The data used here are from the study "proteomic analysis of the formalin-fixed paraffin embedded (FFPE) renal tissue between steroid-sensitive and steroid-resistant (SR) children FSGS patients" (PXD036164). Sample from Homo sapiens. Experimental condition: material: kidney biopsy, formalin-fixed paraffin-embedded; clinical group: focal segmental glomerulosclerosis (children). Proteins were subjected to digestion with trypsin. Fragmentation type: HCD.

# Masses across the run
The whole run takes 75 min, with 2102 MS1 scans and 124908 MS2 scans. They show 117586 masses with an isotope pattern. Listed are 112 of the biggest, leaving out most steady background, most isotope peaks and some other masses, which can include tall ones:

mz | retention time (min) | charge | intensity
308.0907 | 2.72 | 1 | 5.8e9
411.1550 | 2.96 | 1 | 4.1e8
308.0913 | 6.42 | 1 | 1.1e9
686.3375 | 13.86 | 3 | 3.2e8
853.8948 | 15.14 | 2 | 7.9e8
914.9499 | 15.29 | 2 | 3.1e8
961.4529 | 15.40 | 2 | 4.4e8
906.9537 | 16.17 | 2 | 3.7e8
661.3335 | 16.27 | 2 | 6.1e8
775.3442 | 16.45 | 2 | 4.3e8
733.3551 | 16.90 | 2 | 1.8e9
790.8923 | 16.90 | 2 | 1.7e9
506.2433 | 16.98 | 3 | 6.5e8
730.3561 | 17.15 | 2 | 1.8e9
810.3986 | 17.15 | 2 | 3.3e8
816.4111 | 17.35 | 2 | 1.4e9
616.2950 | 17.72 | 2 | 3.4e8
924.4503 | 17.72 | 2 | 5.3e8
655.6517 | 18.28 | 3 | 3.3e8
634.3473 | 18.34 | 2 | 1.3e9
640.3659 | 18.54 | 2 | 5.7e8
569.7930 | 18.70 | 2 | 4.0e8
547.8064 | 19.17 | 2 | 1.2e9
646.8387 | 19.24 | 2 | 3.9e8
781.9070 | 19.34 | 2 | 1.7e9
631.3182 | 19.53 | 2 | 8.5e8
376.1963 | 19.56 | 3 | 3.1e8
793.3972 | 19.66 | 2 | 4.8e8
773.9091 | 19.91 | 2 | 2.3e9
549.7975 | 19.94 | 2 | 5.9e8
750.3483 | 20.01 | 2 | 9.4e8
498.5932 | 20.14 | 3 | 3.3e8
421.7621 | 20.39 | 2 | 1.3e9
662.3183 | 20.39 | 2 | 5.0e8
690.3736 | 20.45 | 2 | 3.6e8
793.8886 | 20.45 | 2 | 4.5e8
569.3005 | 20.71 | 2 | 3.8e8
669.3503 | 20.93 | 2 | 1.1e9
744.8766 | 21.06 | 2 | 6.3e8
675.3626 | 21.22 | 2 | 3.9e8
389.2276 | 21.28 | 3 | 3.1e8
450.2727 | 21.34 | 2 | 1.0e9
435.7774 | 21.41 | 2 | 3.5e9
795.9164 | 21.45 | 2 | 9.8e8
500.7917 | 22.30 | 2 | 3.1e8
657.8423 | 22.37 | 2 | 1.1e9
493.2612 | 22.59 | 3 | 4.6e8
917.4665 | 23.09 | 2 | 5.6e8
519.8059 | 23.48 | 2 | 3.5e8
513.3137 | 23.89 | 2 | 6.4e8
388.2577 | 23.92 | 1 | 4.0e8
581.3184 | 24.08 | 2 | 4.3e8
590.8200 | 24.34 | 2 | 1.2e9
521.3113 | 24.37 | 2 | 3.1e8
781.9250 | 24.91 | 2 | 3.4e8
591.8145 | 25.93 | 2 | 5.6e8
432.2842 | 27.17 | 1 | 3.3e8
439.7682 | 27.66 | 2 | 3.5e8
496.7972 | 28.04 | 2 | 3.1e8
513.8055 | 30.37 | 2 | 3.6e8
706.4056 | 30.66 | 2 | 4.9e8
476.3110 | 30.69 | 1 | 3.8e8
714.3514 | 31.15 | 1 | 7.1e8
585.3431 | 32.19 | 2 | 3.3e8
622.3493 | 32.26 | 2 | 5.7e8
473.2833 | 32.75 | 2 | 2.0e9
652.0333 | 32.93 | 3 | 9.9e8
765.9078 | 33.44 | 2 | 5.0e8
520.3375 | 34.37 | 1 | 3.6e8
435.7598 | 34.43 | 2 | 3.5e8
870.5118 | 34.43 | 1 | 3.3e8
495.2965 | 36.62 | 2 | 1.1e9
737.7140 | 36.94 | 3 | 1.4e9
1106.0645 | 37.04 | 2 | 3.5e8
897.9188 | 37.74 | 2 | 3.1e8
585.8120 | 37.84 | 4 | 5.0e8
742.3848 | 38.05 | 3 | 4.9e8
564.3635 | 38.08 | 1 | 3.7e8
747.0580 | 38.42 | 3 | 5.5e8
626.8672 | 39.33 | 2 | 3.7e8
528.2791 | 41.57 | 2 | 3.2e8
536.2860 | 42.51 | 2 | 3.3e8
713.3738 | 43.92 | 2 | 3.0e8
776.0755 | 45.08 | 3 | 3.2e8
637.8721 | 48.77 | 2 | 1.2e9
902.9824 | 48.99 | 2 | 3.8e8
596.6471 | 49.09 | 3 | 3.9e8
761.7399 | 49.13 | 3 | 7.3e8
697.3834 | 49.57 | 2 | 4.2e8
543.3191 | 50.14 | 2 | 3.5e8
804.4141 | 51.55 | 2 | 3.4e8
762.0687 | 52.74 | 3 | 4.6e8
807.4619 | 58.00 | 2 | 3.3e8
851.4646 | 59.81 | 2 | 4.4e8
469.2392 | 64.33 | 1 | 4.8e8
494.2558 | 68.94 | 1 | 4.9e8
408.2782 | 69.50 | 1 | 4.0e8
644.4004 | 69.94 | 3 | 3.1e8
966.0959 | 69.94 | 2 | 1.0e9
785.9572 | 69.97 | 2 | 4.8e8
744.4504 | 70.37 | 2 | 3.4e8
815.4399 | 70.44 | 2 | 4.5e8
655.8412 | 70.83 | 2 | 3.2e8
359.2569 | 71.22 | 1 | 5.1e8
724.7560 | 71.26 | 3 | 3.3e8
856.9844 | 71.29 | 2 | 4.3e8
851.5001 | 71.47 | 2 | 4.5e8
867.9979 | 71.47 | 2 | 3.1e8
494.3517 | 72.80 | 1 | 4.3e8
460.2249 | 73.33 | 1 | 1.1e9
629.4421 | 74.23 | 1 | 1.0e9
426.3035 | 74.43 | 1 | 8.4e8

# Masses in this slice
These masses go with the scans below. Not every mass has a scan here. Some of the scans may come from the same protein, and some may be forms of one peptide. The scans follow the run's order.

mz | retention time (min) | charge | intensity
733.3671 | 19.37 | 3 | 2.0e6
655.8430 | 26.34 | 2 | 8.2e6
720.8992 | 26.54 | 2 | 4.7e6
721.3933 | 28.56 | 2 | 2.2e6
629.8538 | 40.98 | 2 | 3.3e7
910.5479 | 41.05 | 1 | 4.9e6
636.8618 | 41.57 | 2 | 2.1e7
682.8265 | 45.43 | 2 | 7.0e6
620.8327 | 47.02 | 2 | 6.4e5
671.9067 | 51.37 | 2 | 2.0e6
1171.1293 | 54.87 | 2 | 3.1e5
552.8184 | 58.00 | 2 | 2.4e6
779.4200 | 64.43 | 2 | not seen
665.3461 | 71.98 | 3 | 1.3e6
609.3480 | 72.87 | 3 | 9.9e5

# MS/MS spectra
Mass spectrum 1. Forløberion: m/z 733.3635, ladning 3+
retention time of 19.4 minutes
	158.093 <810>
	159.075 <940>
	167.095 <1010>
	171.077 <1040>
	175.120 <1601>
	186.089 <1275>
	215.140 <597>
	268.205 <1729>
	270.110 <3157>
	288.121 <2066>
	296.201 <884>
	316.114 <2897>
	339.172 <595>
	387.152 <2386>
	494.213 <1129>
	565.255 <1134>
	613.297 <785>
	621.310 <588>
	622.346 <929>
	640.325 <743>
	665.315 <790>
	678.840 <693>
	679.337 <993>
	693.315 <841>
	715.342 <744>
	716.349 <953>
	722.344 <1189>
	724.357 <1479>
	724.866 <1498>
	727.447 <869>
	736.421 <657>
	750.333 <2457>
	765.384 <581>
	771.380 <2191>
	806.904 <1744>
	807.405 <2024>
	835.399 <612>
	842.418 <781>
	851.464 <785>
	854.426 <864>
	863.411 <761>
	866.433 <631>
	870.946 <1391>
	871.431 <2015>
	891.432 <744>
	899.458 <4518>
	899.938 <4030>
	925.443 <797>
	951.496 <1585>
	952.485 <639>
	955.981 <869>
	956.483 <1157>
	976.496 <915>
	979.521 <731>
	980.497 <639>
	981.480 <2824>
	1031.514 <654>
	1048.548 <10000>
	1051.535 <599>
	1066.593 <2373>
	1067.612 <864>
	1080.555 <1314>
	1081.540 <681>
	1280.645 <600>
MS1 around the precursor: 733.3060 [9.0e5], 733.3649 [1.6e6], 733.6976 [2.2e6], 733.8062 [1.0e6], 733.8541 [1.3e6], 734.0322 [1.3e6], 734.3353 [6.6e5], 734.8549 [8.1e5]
Top candidate: GTELGGAAGQGGH[+57.0215]PPGYTSLASR (more likely than not, 70%)
Source protein: EMILIN-1 (EMILIN1, Q9Y6C2), if the peptide is right
Identified fragments:
158.093,y1-17
159.075,b2
175.120,y1
186.089,internal-GGA
270.110,b3-18
288.121,b3
613.297,y11-17(2+)
678.840,y13(2+)
679.337,y13(2+) 13C
771.380,y15(2+)
806.904,y16(2+)
807.405,y16(2+) 13C
842.418,y17(2+)
951.496,y9
955.981,y20(2+)
956.483,y20(2+) 13C
1031.514,y10-17
1048.548,y10

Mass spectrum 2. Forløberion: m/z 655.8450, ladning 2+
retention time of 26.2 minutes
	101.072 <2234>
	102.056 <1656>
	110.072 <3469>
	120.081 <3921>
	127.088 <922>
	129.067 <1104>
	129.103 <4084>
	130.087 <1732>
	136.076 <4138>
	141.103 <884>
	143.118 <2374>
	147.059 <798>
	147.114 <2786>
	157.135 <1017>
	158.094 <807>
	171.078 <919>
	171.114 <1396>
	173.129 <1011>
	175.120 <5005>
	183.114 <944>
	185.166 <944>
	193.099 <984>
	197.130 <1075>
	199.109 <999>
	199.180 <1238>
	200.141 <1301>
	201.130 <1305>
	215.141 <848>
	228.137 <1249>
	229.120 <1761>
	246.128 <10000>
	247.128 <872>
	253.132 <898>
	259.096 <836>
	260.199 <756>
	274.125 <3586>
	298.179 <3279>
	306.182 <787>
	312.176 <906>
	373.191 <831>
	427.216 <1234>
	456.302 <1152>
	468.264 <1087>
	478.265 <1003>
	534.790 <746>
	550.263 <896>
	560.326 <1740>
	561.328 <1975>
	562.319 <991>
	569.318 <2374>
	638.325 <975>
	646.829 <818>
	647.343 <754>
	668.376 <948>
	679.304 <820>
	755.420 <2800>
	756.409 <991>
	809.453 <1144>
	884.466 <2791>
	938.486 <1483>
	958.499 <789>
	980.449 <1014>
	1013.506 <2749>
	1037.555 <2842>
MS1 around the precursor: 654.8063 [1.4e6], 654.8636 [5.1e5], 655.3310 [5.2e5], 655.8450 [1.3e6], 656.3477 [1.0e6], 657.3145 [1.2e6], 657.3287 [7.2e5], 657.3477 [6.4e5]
Top candidate: [+27.9949]-GIVEESVTGVHR (more likely than not, 80%)
Source protein: S-adenosylhomocysteine hydrolase-like protein 1 (AHCYL1, O43865) (or a close relative), if the peptide is right
Identified fragments:
102.056,imm(E)
110.072,imm(H)
158.094,y1-17
171.114,a2
175.120,y1
199.109,b2
298.179,b3
312.176,y2
427.216,b4
468.264,y4
569.318,y5
646.829,prec-18(2+)
668.376,y6
755.420,y7
884.466,y8
1013.506,y9

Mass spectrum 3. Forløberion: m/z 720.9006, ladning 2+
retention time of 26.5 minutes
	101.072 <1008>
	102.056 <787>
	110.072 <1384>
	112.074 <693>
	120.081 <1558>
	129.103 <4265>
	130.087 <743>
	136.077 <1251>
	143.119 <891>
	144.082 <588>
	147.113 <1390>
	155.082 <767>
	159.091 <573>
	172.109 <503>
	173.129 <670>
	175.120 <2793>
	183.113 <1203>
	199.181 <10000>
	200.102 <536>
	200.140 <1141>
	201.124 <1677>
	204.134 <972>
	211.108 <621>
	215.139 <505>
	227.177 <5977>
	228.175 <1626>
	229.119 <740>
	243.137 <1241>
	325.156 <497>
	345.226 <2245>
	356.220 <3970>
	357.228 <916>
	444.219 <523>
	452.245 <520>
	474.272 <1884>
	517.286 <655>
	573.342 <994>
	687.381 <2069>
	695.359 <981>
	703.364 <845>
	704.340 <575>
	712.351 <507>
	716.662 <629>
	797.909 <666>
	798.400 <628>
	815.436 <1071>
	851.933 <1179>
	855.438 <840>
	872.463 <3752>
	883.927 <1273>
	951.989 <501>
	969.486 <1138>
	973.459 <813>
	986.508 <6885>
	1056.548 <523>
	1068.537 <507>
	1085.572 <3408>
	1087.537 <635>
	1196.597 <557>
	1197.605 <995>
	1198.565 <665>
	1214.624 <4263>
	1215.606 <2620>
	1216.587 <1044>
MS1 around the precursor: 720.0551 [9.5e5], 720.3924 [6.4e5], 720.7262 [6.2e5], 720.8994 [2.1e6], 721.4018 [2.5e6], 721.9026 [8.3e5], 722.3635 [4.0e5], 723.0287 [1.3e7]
Top candidate: LIEVNGQNVEGLR (almost certain, 99%)
Source protein: Na(+)/H(+) exchange regulatory cofactor NHE-RF2 (NHERF2, Q15599)
Identified fragments:
101.072,imm(Q)
102.056,imm(E)
175.120,y1
199.181,a2
201.124,internal-EV-28
211.108,internal-EV-18
215.139,internal-IE-28
227.177,b2
229.119,internal-EV
243.137,internal-IE
345.226,y3
356.220,b3
474.272,y4
573.342,y5
687.381,y6
815.436,y7
855.438,y8-17
872.463,y8
969.486,y9-17
986.508,y9
1068.537,y10-17
1085.572,y10
1196.597,y11-18
1197.605,y11-17
1214.624,y11

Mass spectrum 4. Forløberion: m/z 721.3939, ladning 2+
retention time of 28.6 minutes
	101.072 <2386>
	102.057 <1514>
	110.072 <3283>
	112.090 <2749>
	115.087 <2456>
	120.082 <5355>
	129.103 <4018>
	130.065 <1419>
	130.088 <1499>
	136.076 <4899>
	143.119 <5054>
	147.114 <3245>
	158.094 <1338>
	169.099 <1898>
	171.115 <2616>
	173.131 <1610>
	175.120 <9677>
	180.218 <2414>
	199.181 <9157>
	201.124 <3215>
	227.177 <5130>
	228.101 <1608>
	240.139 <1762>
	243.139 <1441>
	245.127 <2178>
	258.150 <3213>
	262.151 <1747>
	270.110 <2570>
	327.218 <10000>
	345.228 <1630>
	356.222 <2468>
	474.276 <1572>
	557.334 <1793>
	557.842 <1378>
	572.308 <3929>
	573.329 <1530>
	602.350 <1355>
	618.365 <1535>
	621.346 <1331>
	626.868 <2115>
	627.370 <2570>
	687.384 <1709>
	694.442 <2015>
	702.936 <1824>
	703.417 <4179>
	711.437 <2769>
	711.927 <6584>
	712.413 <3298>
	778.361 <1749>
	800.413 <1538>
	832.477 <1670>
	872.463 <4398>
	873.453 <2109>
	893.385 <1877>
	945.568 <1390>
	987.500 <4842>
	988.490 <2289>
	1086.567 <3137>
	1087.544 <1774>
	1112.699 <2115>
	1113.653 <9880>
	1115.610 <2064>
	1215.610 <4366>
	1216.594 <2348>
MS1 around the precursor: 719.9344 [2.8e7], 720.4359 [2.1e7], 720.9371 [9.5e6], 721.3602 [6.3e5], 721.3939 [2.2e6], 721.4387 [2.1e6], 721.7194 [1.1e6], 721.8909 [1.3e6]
Against scan 3, this peptide measures about 0.99 Da heavier. The peaks in common include that scan's b2, b3, y1, y3, y4, y5, y6 and y8. Shifted by that mass: that scan's y9 to 987.500, y10 to 1086.567, y11 to 1215.610.
Top candidate: LIEVN[+0.9840]GQNVEGLR (almost certain, 98%)
Source protein: Na(+)/H(+) exchange regulatory cofactor NHE-RF2 (NHERF2, Q15599)
Identified fragments:
101.072,imm(Q)
102.057,imm(E)
112.090,imm(R-17)
158.094,y1-17
175.120,y1
199.181,a2
227.177,b2
327.218,y3-18
345.228,y3
356.222,b3
474.276,y4
573.329,y5
687.384,y6
872.463,y8
987.500,y9
1086.567,y10
1215.610,y11

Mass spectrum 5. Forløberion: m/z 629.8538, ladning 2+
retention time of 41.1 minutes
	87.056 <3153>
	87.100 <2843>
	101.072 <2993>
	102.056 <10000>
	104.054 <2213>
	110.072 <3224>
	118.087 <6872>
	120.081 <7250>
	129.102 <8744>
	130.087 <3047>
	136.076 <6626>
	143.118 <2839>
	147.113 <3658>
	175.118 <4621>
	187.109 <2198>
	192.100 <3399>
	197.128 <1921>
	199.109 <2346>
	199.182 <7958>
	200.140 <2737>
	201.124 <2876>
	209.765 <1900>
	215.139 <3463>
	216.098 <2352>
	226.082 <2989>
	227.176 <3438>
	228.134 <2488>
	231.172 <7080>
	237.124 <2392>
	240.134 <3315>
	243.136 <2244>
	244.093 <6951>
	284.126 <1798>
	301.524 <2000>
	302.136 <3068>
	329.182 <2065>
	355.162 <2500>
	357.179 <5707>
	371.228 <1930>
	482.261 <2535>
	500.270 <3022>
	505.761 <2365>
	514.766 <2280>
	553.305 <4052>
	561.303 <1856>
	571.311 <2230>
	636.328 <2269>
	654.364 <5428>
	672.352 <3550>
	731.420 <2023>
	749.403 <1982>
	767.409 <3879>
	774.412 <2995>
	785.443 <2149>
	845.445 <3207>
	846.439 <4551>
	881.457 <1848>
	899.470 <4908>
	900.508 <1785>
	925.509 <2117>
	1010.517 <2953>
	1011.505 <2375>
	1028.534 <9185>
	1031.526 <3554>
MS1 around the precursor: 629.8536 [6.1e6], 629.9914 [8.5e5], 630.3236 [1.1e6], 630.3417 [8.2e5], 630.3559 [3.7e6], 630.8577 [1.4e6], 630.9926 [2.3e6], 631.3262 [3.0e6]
Top candidate: EKLEATINELV (almost certain, 99%)
Source protein: Thioredoxin (TXN, P10599)
Identified fragments:
87.056,imm(N)
102.056,a1
118.087,y1
231.172,y2
240.134,b2-18
284.126,internal-EAT-18
302.136,internal-EAT
329.182,internal-TIN
357.179,internal-INE
371.228,b3
482.261,b4-18
500.270,b4
505.761,b9-18(2+)
514.766,b9(2+)
553.305,b5-18
571.311,b5
672.352,b6
785.443,b7
881.457,b8-18
899.470,b8
1010.517,b9-18
1011.505,b9-17
1028.534,b9

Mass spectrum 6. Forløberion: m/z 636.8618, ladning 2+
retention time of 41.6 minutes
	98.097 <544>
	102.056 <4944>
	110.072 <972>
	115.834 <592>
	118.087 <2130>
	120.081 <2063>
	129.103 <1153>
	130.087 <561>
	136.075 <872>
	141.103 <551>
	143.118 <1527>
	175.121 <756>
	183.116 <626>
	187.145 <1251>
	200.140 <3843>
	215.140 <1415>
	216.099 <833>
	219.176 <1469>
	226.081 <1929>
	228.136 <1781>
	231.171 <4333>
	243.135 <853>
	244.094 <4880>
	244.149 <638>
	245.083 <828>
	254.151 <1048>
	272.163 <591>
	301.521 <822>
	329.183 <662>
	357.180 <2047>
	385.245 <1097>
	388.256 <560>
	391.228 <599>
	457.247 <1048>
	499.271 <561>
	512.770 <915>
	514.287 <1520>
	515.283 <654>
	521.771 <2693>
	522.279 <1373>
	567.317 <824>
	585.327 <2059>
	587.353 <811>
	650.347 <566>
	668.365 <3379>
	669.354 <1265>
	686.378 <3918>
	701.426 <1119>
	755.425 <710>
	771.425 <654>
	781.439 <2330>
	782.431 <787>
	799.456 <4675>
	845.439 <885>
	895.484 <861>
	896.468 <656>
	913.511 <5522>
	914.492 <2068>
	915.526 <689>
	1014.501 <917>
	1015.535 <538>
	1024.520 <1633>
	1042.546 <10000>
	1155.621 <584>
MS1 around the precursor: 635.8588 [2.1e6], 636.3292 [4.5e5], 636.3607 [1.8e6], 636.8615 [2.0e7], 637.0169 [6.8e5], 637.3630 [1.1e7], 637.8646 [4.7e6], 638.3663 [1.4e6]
Compared with scan 5, the neutral mass is about 14.02 Da heavier. Recurring here: scan 5's y1 and y2. Moved by the same mass: scan 5's b3 to 385.245, b4 to 514.287, b5 to 585.327, b6 to 686.378, b7 to 799.456.
Top candidate: EK[+14.0157]LEATINELV (more likely than not, 65%); alternatively E[+14.0157]KLEATINELV (less likely, 20%)
The peaks do not settle the modification site.
Source protein: Thioredoxin (TXN, P10599)
Identified fragments for the leading candidate:
102.056,a1
118.087,y1
187.145,internal-TI-28
200.140,internal-IN-28
215.140,internal-TI
216.099,internal-NE-28
228.136,internal-IN
231.171,y2
243.135,internal-LE
244.094,internal-NE
254.151,b2-18
272.163,b2
329.183,internal-TIN
357.180,internal-INE
385.245,b3
391.228,b7-18(2+)
457.247,b8(2+)
512.770,b9-18(2+)
514.287,b4
521.771,b9(2+)
567.317,b5-18
585.327,b5
668.365,b6-18
669.354,b6-17
686.378,b6
781.439,b7-18
782.431,b7-17
799.456,b7
895.484,b8-18
896.468,b8-17
913.511,b8
1024.520,b9-18
1042.546,b9
1155.621,b10

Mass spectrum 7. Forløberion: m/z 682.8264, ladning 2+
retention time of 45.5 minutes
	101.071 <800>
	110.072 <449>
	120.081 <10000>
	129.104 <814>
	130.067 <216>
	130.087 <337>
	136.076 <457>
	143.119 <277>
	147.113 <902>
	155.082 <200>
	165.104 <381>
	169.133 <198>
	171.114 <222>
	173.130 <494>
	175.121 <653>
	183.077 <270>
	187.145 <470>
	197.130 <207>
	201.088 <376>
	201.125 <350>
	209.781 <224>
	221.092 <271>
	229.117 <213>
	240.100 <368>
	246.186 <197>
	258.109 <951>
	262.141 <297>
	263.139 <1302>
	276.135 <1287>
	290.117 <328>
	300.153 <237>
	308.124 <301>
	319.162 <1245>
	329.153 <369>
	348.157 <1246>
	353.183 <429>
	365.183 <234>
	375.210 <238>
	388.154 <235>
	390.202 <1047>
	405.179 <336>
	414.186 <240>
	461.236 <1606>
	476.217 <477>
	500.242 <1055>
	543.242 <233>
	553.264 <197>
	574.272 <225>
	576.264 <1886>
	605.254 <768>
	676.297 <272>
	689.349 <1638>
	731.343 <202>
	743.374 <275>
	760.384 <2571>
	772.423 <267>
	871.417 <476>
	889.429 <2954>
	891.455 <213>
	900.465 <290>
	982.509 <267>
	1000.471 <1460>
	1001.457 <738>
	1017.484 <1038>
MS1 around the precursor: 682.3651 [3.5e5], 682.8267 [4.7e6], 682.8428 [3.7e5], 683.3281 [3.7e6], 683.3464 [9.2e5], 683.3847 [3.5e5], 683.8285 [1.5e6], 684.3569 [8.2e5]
Top candidate: [+27.9949]-TAFQEALDAAGDK (highly likely, 90%)
Source protein: Thioredoxin (TXN, P10599)
Identified fragments:
101.071,imm(Q)
120.081,imm(F)
129.104,y1-18
130.087,y1-17
147.113,y1
183.077,b2-18
201.088,b2
201.125,internal-LD-28
229.117,internal-LD
240.100,internal-QE-18
258.109,internal-QE
262.141,y2
276.135,internal-FQ
319.162,y3
348.157,b3
390.202,y4
405.179,internal-FQE
461.236,y5
476.217,b4
500.242,y10-18(2+)
574.272,y11-17(2+)
576.264,y6
605.254,b5
676.297,b6
689.349,y7
760.384,y8
871.417,y9-18
889.429,y9
1000.471,y10-17
1017.484,y10

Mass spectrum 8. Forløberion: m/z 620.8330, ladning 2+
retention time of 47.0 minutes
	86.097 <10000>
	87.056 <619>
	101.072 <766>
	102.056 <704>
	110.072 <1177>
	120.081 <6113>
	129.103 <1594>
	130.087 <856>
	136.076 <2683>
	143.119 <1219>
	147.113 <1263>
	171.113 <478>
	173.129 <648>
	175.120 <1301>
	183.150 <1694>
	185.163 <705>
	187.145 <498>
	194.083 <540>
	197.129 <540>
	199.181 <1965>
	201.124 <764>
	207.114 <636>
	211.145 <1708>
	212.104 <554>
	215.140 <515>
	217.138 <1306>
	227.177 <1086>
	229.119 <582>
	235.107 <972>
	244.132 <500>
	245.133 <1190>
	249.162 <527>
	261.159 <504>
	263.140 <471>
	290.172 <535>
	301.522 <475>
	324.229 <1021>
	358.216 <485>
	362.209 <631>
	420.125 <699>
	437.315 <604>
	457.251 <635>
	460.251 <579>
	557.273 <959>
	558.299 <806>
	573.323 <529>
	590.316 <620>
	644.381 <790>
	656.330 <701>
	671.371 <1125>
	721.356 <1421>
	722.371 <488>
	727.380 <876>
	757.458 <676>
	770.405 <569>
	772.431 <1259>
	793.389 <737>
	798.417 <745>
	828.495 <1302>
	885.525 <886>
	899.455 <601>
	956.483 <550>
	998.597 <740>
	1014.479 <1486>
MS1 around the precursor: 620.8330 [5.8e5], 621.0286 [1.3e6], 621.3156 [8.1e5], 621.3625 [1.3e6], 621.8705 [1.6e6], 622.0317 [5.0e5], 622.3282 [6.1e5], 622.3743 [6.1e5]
Top candidate: LLDEVFFSE[+14.0157]K (more likely than not, 75%)
Source protein: Proteasome subunit alpha type-4 (PSMA4, P25789), if the peptide is right
Identified fragments:
86.097,imm(L/I)
102.056,imm(E)
120.081,imm(F)
129.103,y1-18
130.087,y1-17
147.113,y1
199.181,a2
227.177,b2
290.172,y2
770.405,y6
899.455,y7
1014.479,y8

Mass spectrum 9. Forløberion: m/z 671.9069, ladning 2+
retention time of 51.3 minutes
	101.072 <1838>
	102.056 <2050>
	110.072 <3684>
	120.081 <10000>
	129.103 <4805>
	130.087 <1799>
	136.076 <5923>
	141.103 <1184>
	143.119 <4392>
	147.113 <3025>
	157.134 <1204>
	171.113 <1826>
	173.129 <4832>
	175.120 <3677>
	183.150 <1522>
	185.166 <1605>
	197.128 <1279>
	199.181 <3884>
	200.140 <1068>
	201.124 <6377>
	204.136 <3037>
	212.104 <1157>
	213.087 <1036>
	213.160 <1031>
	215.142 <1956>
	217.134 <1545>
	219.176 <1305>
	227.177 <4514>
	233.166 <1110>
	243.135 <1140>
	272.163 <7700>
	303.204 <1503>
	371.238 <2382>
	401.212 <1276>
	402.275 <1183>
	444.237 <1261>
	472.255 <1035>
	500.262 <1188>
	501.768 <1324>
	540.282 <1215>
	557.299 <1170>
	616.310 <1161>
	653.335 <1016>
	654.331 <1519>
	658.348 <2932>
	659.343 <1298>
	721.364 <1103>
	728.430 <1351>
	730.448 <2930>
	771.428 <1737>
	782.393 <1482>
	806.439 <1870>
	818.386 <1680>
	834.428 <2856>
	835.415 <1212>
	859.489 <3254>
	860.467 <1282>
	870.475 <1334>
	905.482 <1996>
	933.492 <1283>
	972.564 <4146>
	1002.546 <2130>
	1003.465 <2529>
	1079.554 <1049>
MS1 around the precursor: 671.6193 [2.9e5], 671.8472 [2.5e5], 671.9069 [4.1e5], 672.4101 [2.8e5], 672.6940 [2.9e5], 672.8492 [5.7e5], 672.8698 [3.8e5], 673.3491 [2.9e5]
Top candidate: SLAVLEGASLVVGK (almost certain, 99%)
Source protein: Probable imidazolonepropionase (AMDHD1, Q96NU7)
Identified fragments:
102.056,imm(E)
129.103,y1-18
130.087,y1-17
147.113,y1
173.129,a2
201.124,b2
204.136,y2
272.163,b3
303.204,y3
402.275,y4
730.448,y8
859.489,y9
972.564,y10

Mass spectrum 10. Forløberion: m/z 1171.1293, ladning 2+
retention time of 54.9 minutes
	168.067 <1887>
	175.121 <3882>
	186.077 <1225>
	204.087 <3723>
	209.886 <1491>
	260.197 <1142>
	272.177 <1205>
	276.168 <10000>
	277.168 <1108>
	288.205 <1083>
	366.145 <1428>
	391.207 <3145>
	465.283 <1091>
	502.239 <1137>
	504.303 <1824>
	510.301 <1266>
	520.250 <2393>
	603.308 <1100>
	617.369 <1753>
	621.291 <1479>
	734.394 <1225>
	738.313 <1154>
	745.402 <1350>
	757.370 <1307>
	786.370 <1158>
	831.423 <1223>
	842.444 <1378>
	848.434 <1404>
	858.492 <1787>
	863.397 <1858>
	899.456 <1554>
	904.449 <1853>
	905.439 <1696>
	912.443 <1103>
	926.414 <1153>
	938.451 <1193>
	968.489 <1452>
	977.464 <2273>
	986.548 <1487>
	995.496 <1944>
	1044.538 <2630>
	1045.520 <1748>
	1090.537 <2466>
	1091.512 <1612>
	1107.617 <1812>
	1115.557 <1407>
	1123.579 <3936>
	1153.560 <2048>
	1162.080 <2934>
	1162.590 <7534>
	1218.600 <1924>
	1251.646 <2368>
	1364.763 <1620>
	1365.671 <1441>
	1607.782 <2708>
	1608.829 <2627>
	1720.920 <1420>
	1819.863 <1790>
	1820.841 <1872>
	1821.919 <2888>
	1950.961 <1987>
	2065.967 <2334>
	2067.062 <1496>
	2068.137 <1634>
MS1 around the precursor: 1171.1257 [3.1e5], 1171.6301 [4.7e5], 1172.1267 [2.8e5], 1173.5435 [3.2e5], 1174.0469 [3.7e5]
Top candidate: PGVHETLNEIQHQLQLLDTR (almost certain, 99%)
Source protein: EMILIN-1 (EMILIN1, Q9Y6C2)
Identified fragments:
175.121,y1
276.168,y2
391.207,b4
502.239,b5-18
520.250,b5
617.369,y5
621.291,b6
734.394,b7
848.434,b8
858.492,y7
977.464,b9
986.548,y8
1044.538,y17(2+)
1090.537,b10
1162.590,prec-17(2+)
1218.600,b11
1364.763,y11
1720.920,y14

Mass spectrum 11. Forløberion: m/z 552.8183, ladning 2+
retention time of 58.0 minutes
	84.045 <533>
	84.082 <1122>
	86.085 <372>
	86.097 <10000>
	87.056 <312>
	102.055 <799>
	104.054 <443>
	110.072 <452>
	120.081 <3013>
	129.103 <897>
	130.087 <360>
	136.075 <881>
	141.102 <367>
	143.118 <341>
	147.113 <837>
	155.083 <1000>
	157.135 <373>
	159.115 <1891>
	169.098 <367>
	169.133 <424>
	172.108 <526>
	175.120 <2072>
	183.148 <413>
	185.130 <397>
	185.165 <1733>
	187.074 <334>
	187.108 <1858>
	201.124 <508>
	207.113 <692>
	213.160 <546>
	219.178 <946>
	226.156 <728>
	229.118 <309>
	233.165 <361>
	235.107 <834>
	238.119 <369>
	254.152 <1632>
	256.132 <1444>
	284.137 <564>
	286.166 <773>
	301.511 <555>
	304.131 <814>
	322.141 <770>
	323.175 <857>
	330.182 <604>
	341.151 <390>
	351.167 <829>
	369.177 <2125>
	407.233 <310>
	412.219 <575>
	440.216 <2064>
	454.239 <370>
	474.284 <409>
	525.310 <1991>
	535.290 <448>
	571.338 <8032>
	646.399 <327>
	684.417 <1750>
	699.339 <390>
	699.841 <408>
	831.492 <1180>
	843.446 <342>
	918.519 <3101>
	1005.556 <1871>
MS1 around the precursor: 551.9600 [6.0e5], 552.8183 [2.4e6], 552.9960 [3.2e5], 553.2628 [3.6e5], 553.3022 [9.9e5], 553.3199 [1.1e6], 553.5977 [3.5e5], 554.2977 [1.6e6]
Top candidate: VSSFLPWIR (almost certain, 99%)
Source protein: Cathepsin G (CTSG, P08311)
Identified fragments:
86.097,imm(L/I)
120.081,imm(F)
159.115,a2
169.098,b2-18
175.120,y1
187.108,b2
207.113,internal-SF-28
235.107,internal-SF
256.132,b3-18
304.131,internal-SSF-18
322.141,internal-SSF
474.284,y3
571.338,y4
684.417,y5
831.492,y6
918.519,y7
1005.556,y8

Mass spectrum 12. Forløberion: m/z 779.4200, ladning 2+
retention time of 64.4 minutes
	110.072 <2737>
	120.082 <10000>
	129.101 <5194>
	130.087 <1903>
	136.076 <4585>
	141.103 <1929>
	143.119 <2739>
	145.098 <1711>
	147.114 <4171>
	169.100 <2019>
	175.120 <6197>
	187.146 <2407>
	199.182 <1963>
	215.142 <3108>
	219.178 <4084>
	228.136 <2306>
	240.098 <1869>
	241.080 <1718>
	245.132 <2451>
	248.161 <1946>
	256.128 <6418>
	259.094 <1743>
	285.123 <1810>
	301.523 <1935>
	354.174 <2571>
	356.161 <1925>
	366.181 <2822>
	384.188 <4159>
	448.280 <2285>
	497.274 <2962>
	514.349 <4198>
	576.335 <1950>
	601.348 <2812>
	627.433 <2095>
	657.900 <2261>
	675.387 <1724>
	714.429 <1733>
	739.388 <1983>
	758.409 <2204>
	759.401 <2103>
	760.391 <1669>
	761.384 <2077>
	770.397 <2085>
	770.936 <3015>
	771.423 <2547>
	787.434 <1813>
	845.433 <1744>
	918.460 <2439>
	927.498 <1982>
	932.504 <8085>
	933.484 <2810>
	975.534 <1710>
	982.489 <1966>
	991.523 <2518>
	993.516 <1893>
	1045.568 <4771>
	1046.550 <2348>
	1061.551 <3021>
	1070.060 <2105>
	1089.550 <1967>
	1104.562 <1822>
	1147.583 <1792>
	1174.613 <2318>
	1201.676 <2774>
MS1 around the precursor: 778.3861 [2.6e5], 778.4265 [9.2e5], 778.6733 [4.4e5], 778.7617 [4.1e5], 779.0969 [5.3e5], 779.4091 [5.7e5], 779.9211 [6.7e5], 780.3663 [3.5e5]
Top candidate: [+27.9949]-VQQLEEQVQSLTK (highly likely, 90%)
Source protein: EMILIN-1 (EMILIN1, Q9Y6C2)
Identified fragments:
129.101,y1-18
130.087,y1-17
147.114,y1
228.136,a2
248.161,y2
256.128,b2
366.181,b3-18
384.188,b3
448.280,y4
497.274,b4
576.335,y5
770.397,prec-18(2+)
932.504,y8
982.489,b8
1061.551,y9
1174.613,y10

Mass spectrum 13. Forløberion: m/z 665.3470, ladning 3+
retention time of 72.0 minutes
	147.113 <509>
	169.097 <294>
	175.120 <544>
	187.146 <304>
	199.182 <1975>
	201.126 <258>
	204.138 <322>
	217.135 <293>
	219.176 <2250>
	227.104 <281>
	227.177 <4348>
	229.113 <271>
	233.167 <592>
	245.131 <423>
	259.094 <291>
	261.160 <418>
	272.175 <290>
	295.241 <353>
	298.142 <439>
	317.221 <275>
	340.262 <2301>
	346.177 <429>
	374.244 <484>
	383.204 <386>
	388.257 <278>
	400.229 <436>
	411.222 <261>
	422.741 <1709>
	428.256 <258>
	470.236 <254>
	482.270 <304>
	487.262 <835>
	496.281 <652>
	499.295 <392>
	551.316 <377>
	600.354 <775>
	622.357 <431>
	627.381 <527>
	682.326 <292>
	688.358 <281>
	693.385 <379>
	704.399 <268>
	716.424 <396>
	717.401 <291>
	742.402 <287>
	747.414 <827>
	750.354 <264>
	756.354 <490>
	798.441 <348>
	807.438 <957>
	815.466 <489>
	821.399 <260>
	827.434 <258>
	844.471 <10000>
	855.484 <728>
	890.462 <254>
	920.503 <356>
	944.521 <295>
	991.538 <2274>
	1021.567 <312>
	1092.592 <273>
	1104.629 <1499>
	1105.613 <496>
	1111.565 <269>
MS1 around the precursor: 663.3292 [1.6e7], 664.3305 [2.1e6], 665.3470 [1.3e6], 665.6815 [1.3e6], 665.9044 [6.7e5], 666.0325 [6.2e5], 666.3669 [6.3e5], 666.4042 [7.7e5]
Top candidate: MSMPEALAAATINAAYALGK (highly likely, 90%)
Source protein: Probable imidazolonepropionase (AMDHD1, Q96NU7)
Identified fragments:
147.113,y1
204.138,y2
317.221,y3
388.257,y4
551.316,y5
622.357,y6
693.385,y7
807.438,y8
920.503,y9
1021.567,y10
1092.592,y11

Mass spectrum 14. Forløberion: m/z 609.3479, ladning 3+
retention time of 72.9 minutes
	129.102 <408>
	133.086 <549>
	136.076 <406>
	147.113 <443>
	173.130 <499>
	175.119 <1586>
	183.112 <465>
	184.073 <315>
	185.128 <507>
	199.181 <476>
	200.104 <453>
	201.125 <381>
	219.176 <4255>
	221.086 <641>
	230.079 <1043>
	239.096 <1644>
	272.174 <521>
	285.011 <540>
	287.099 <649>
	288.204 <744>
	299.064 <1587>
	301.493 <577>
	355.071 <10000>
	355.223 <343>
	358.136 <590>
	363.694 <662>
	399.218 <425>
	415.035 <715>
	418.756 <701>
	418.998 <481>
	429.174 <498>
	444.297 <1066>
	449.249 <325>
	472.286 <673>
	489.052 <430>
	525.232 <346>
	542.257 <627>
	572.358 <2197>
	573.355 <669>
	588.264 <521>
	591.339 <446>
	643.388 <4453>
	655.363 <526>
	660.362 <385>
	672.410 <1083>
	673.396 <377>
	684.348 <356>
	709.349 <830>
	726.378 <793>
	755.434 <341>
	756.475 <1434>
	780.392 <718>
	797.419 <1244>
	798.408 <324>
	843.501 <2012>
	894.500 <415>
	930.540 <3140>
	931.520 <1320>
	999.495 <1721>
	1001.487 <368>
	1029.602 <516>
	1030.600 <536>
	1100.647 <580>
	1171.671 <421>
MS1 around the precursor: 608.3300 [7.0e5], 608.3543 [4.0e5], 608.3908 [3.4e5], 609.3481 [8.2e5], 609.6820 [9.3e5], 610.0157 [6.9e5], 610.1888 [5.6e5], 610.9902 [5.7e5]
Top candidate: NDGAAILAAVSSIAQK[+27.9949]IR (highly likely, 90%)
Source protein: NADH-ubiquinone oxidoreductase 75 kDa subunit, mitochondrial (NDUFS1, P28331)
Identified fragments:
175.119,y1
200.104,internal-GAA
230.079,b2
287.099,b3
288.204,y2
358.136,b4
429.174,b5
444.297,y3
525.232,b6-17
542.257,b6
572.358,y4
643.388,y5
709.349,b8-17
726.378,b8
756.475,y6
780.392,b9-17
797.419,b9
843.501,y7
930.540,y8
1029.602,y9
1030.600,y9 13C
1100.647,y10
1171.671,y11

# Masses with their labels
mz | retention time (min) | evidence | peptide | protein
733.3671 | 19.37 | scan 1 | GTELGGAAGQGGH[+57.0215]PPGYTSLASR (uncertain) | EMILIN1, if the peptide is right
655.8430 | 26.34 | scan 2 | [+27.9949]-GIVEESVTGVHR (uncertain) | AHCYL1 (or a close relative), if the peptide is right
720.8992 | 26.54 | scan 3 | LIEVNGQNVEGLR | NHERF2
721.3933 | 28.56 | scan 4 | LIEVN[+0.9840]GQNVEGLR | NHERF2
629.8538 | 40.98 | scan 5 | EKLEATINELV | TXN
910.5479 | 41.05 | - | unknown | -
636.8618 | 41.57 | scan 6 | EK[+14.0157]LEATINELV (site uncertain) | TXN
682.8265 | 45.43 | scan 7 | [+27.9949]-TAFQEALDAAGDK | TXN
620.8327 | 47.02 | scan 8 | LLDEVFFSE[+14.0157]K (uncertain) | PSMA4, if the peptide is right
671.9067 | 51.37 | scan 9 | SLAVLEGASLVVGK | AMDHD1
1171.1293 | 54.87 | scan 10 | PGVHETLNEIQHQLQLLDTR | EMILIN1
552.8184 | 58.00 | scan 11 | VSSFLPWIR | CTSG
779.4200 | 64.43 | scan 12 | [+27.9949]-VQQLEEQVQSLTK | EMILIN1
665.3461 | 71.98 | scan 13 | MSMPEALAAATINAAYALGK | AMDHD1
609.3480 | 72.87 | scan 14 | NDGAAILAAVSSIAQK[+27.9949]IR | NDUFS1

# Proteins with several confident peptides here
- Scans 5, 6 and 7: 2 peptides of Thioredoxin (TXN, P10599). These scans cover residues 9-21 and 95-105 of its 105 residues.
- Scans 9 and 13: 2 peptides of Probable imidazolonepropionase (AMDHD1, Q96NU7). These scans cover residues 33-46 and 357-376 of its 426 residues.
- Scans 10 and 12: 2 peptides of EMILIN-1 (EMILIN1, Q9Y6C2). These scans cover residues 178-190 and 231-250 of its 1016 residues. Scan 1 may belong here too.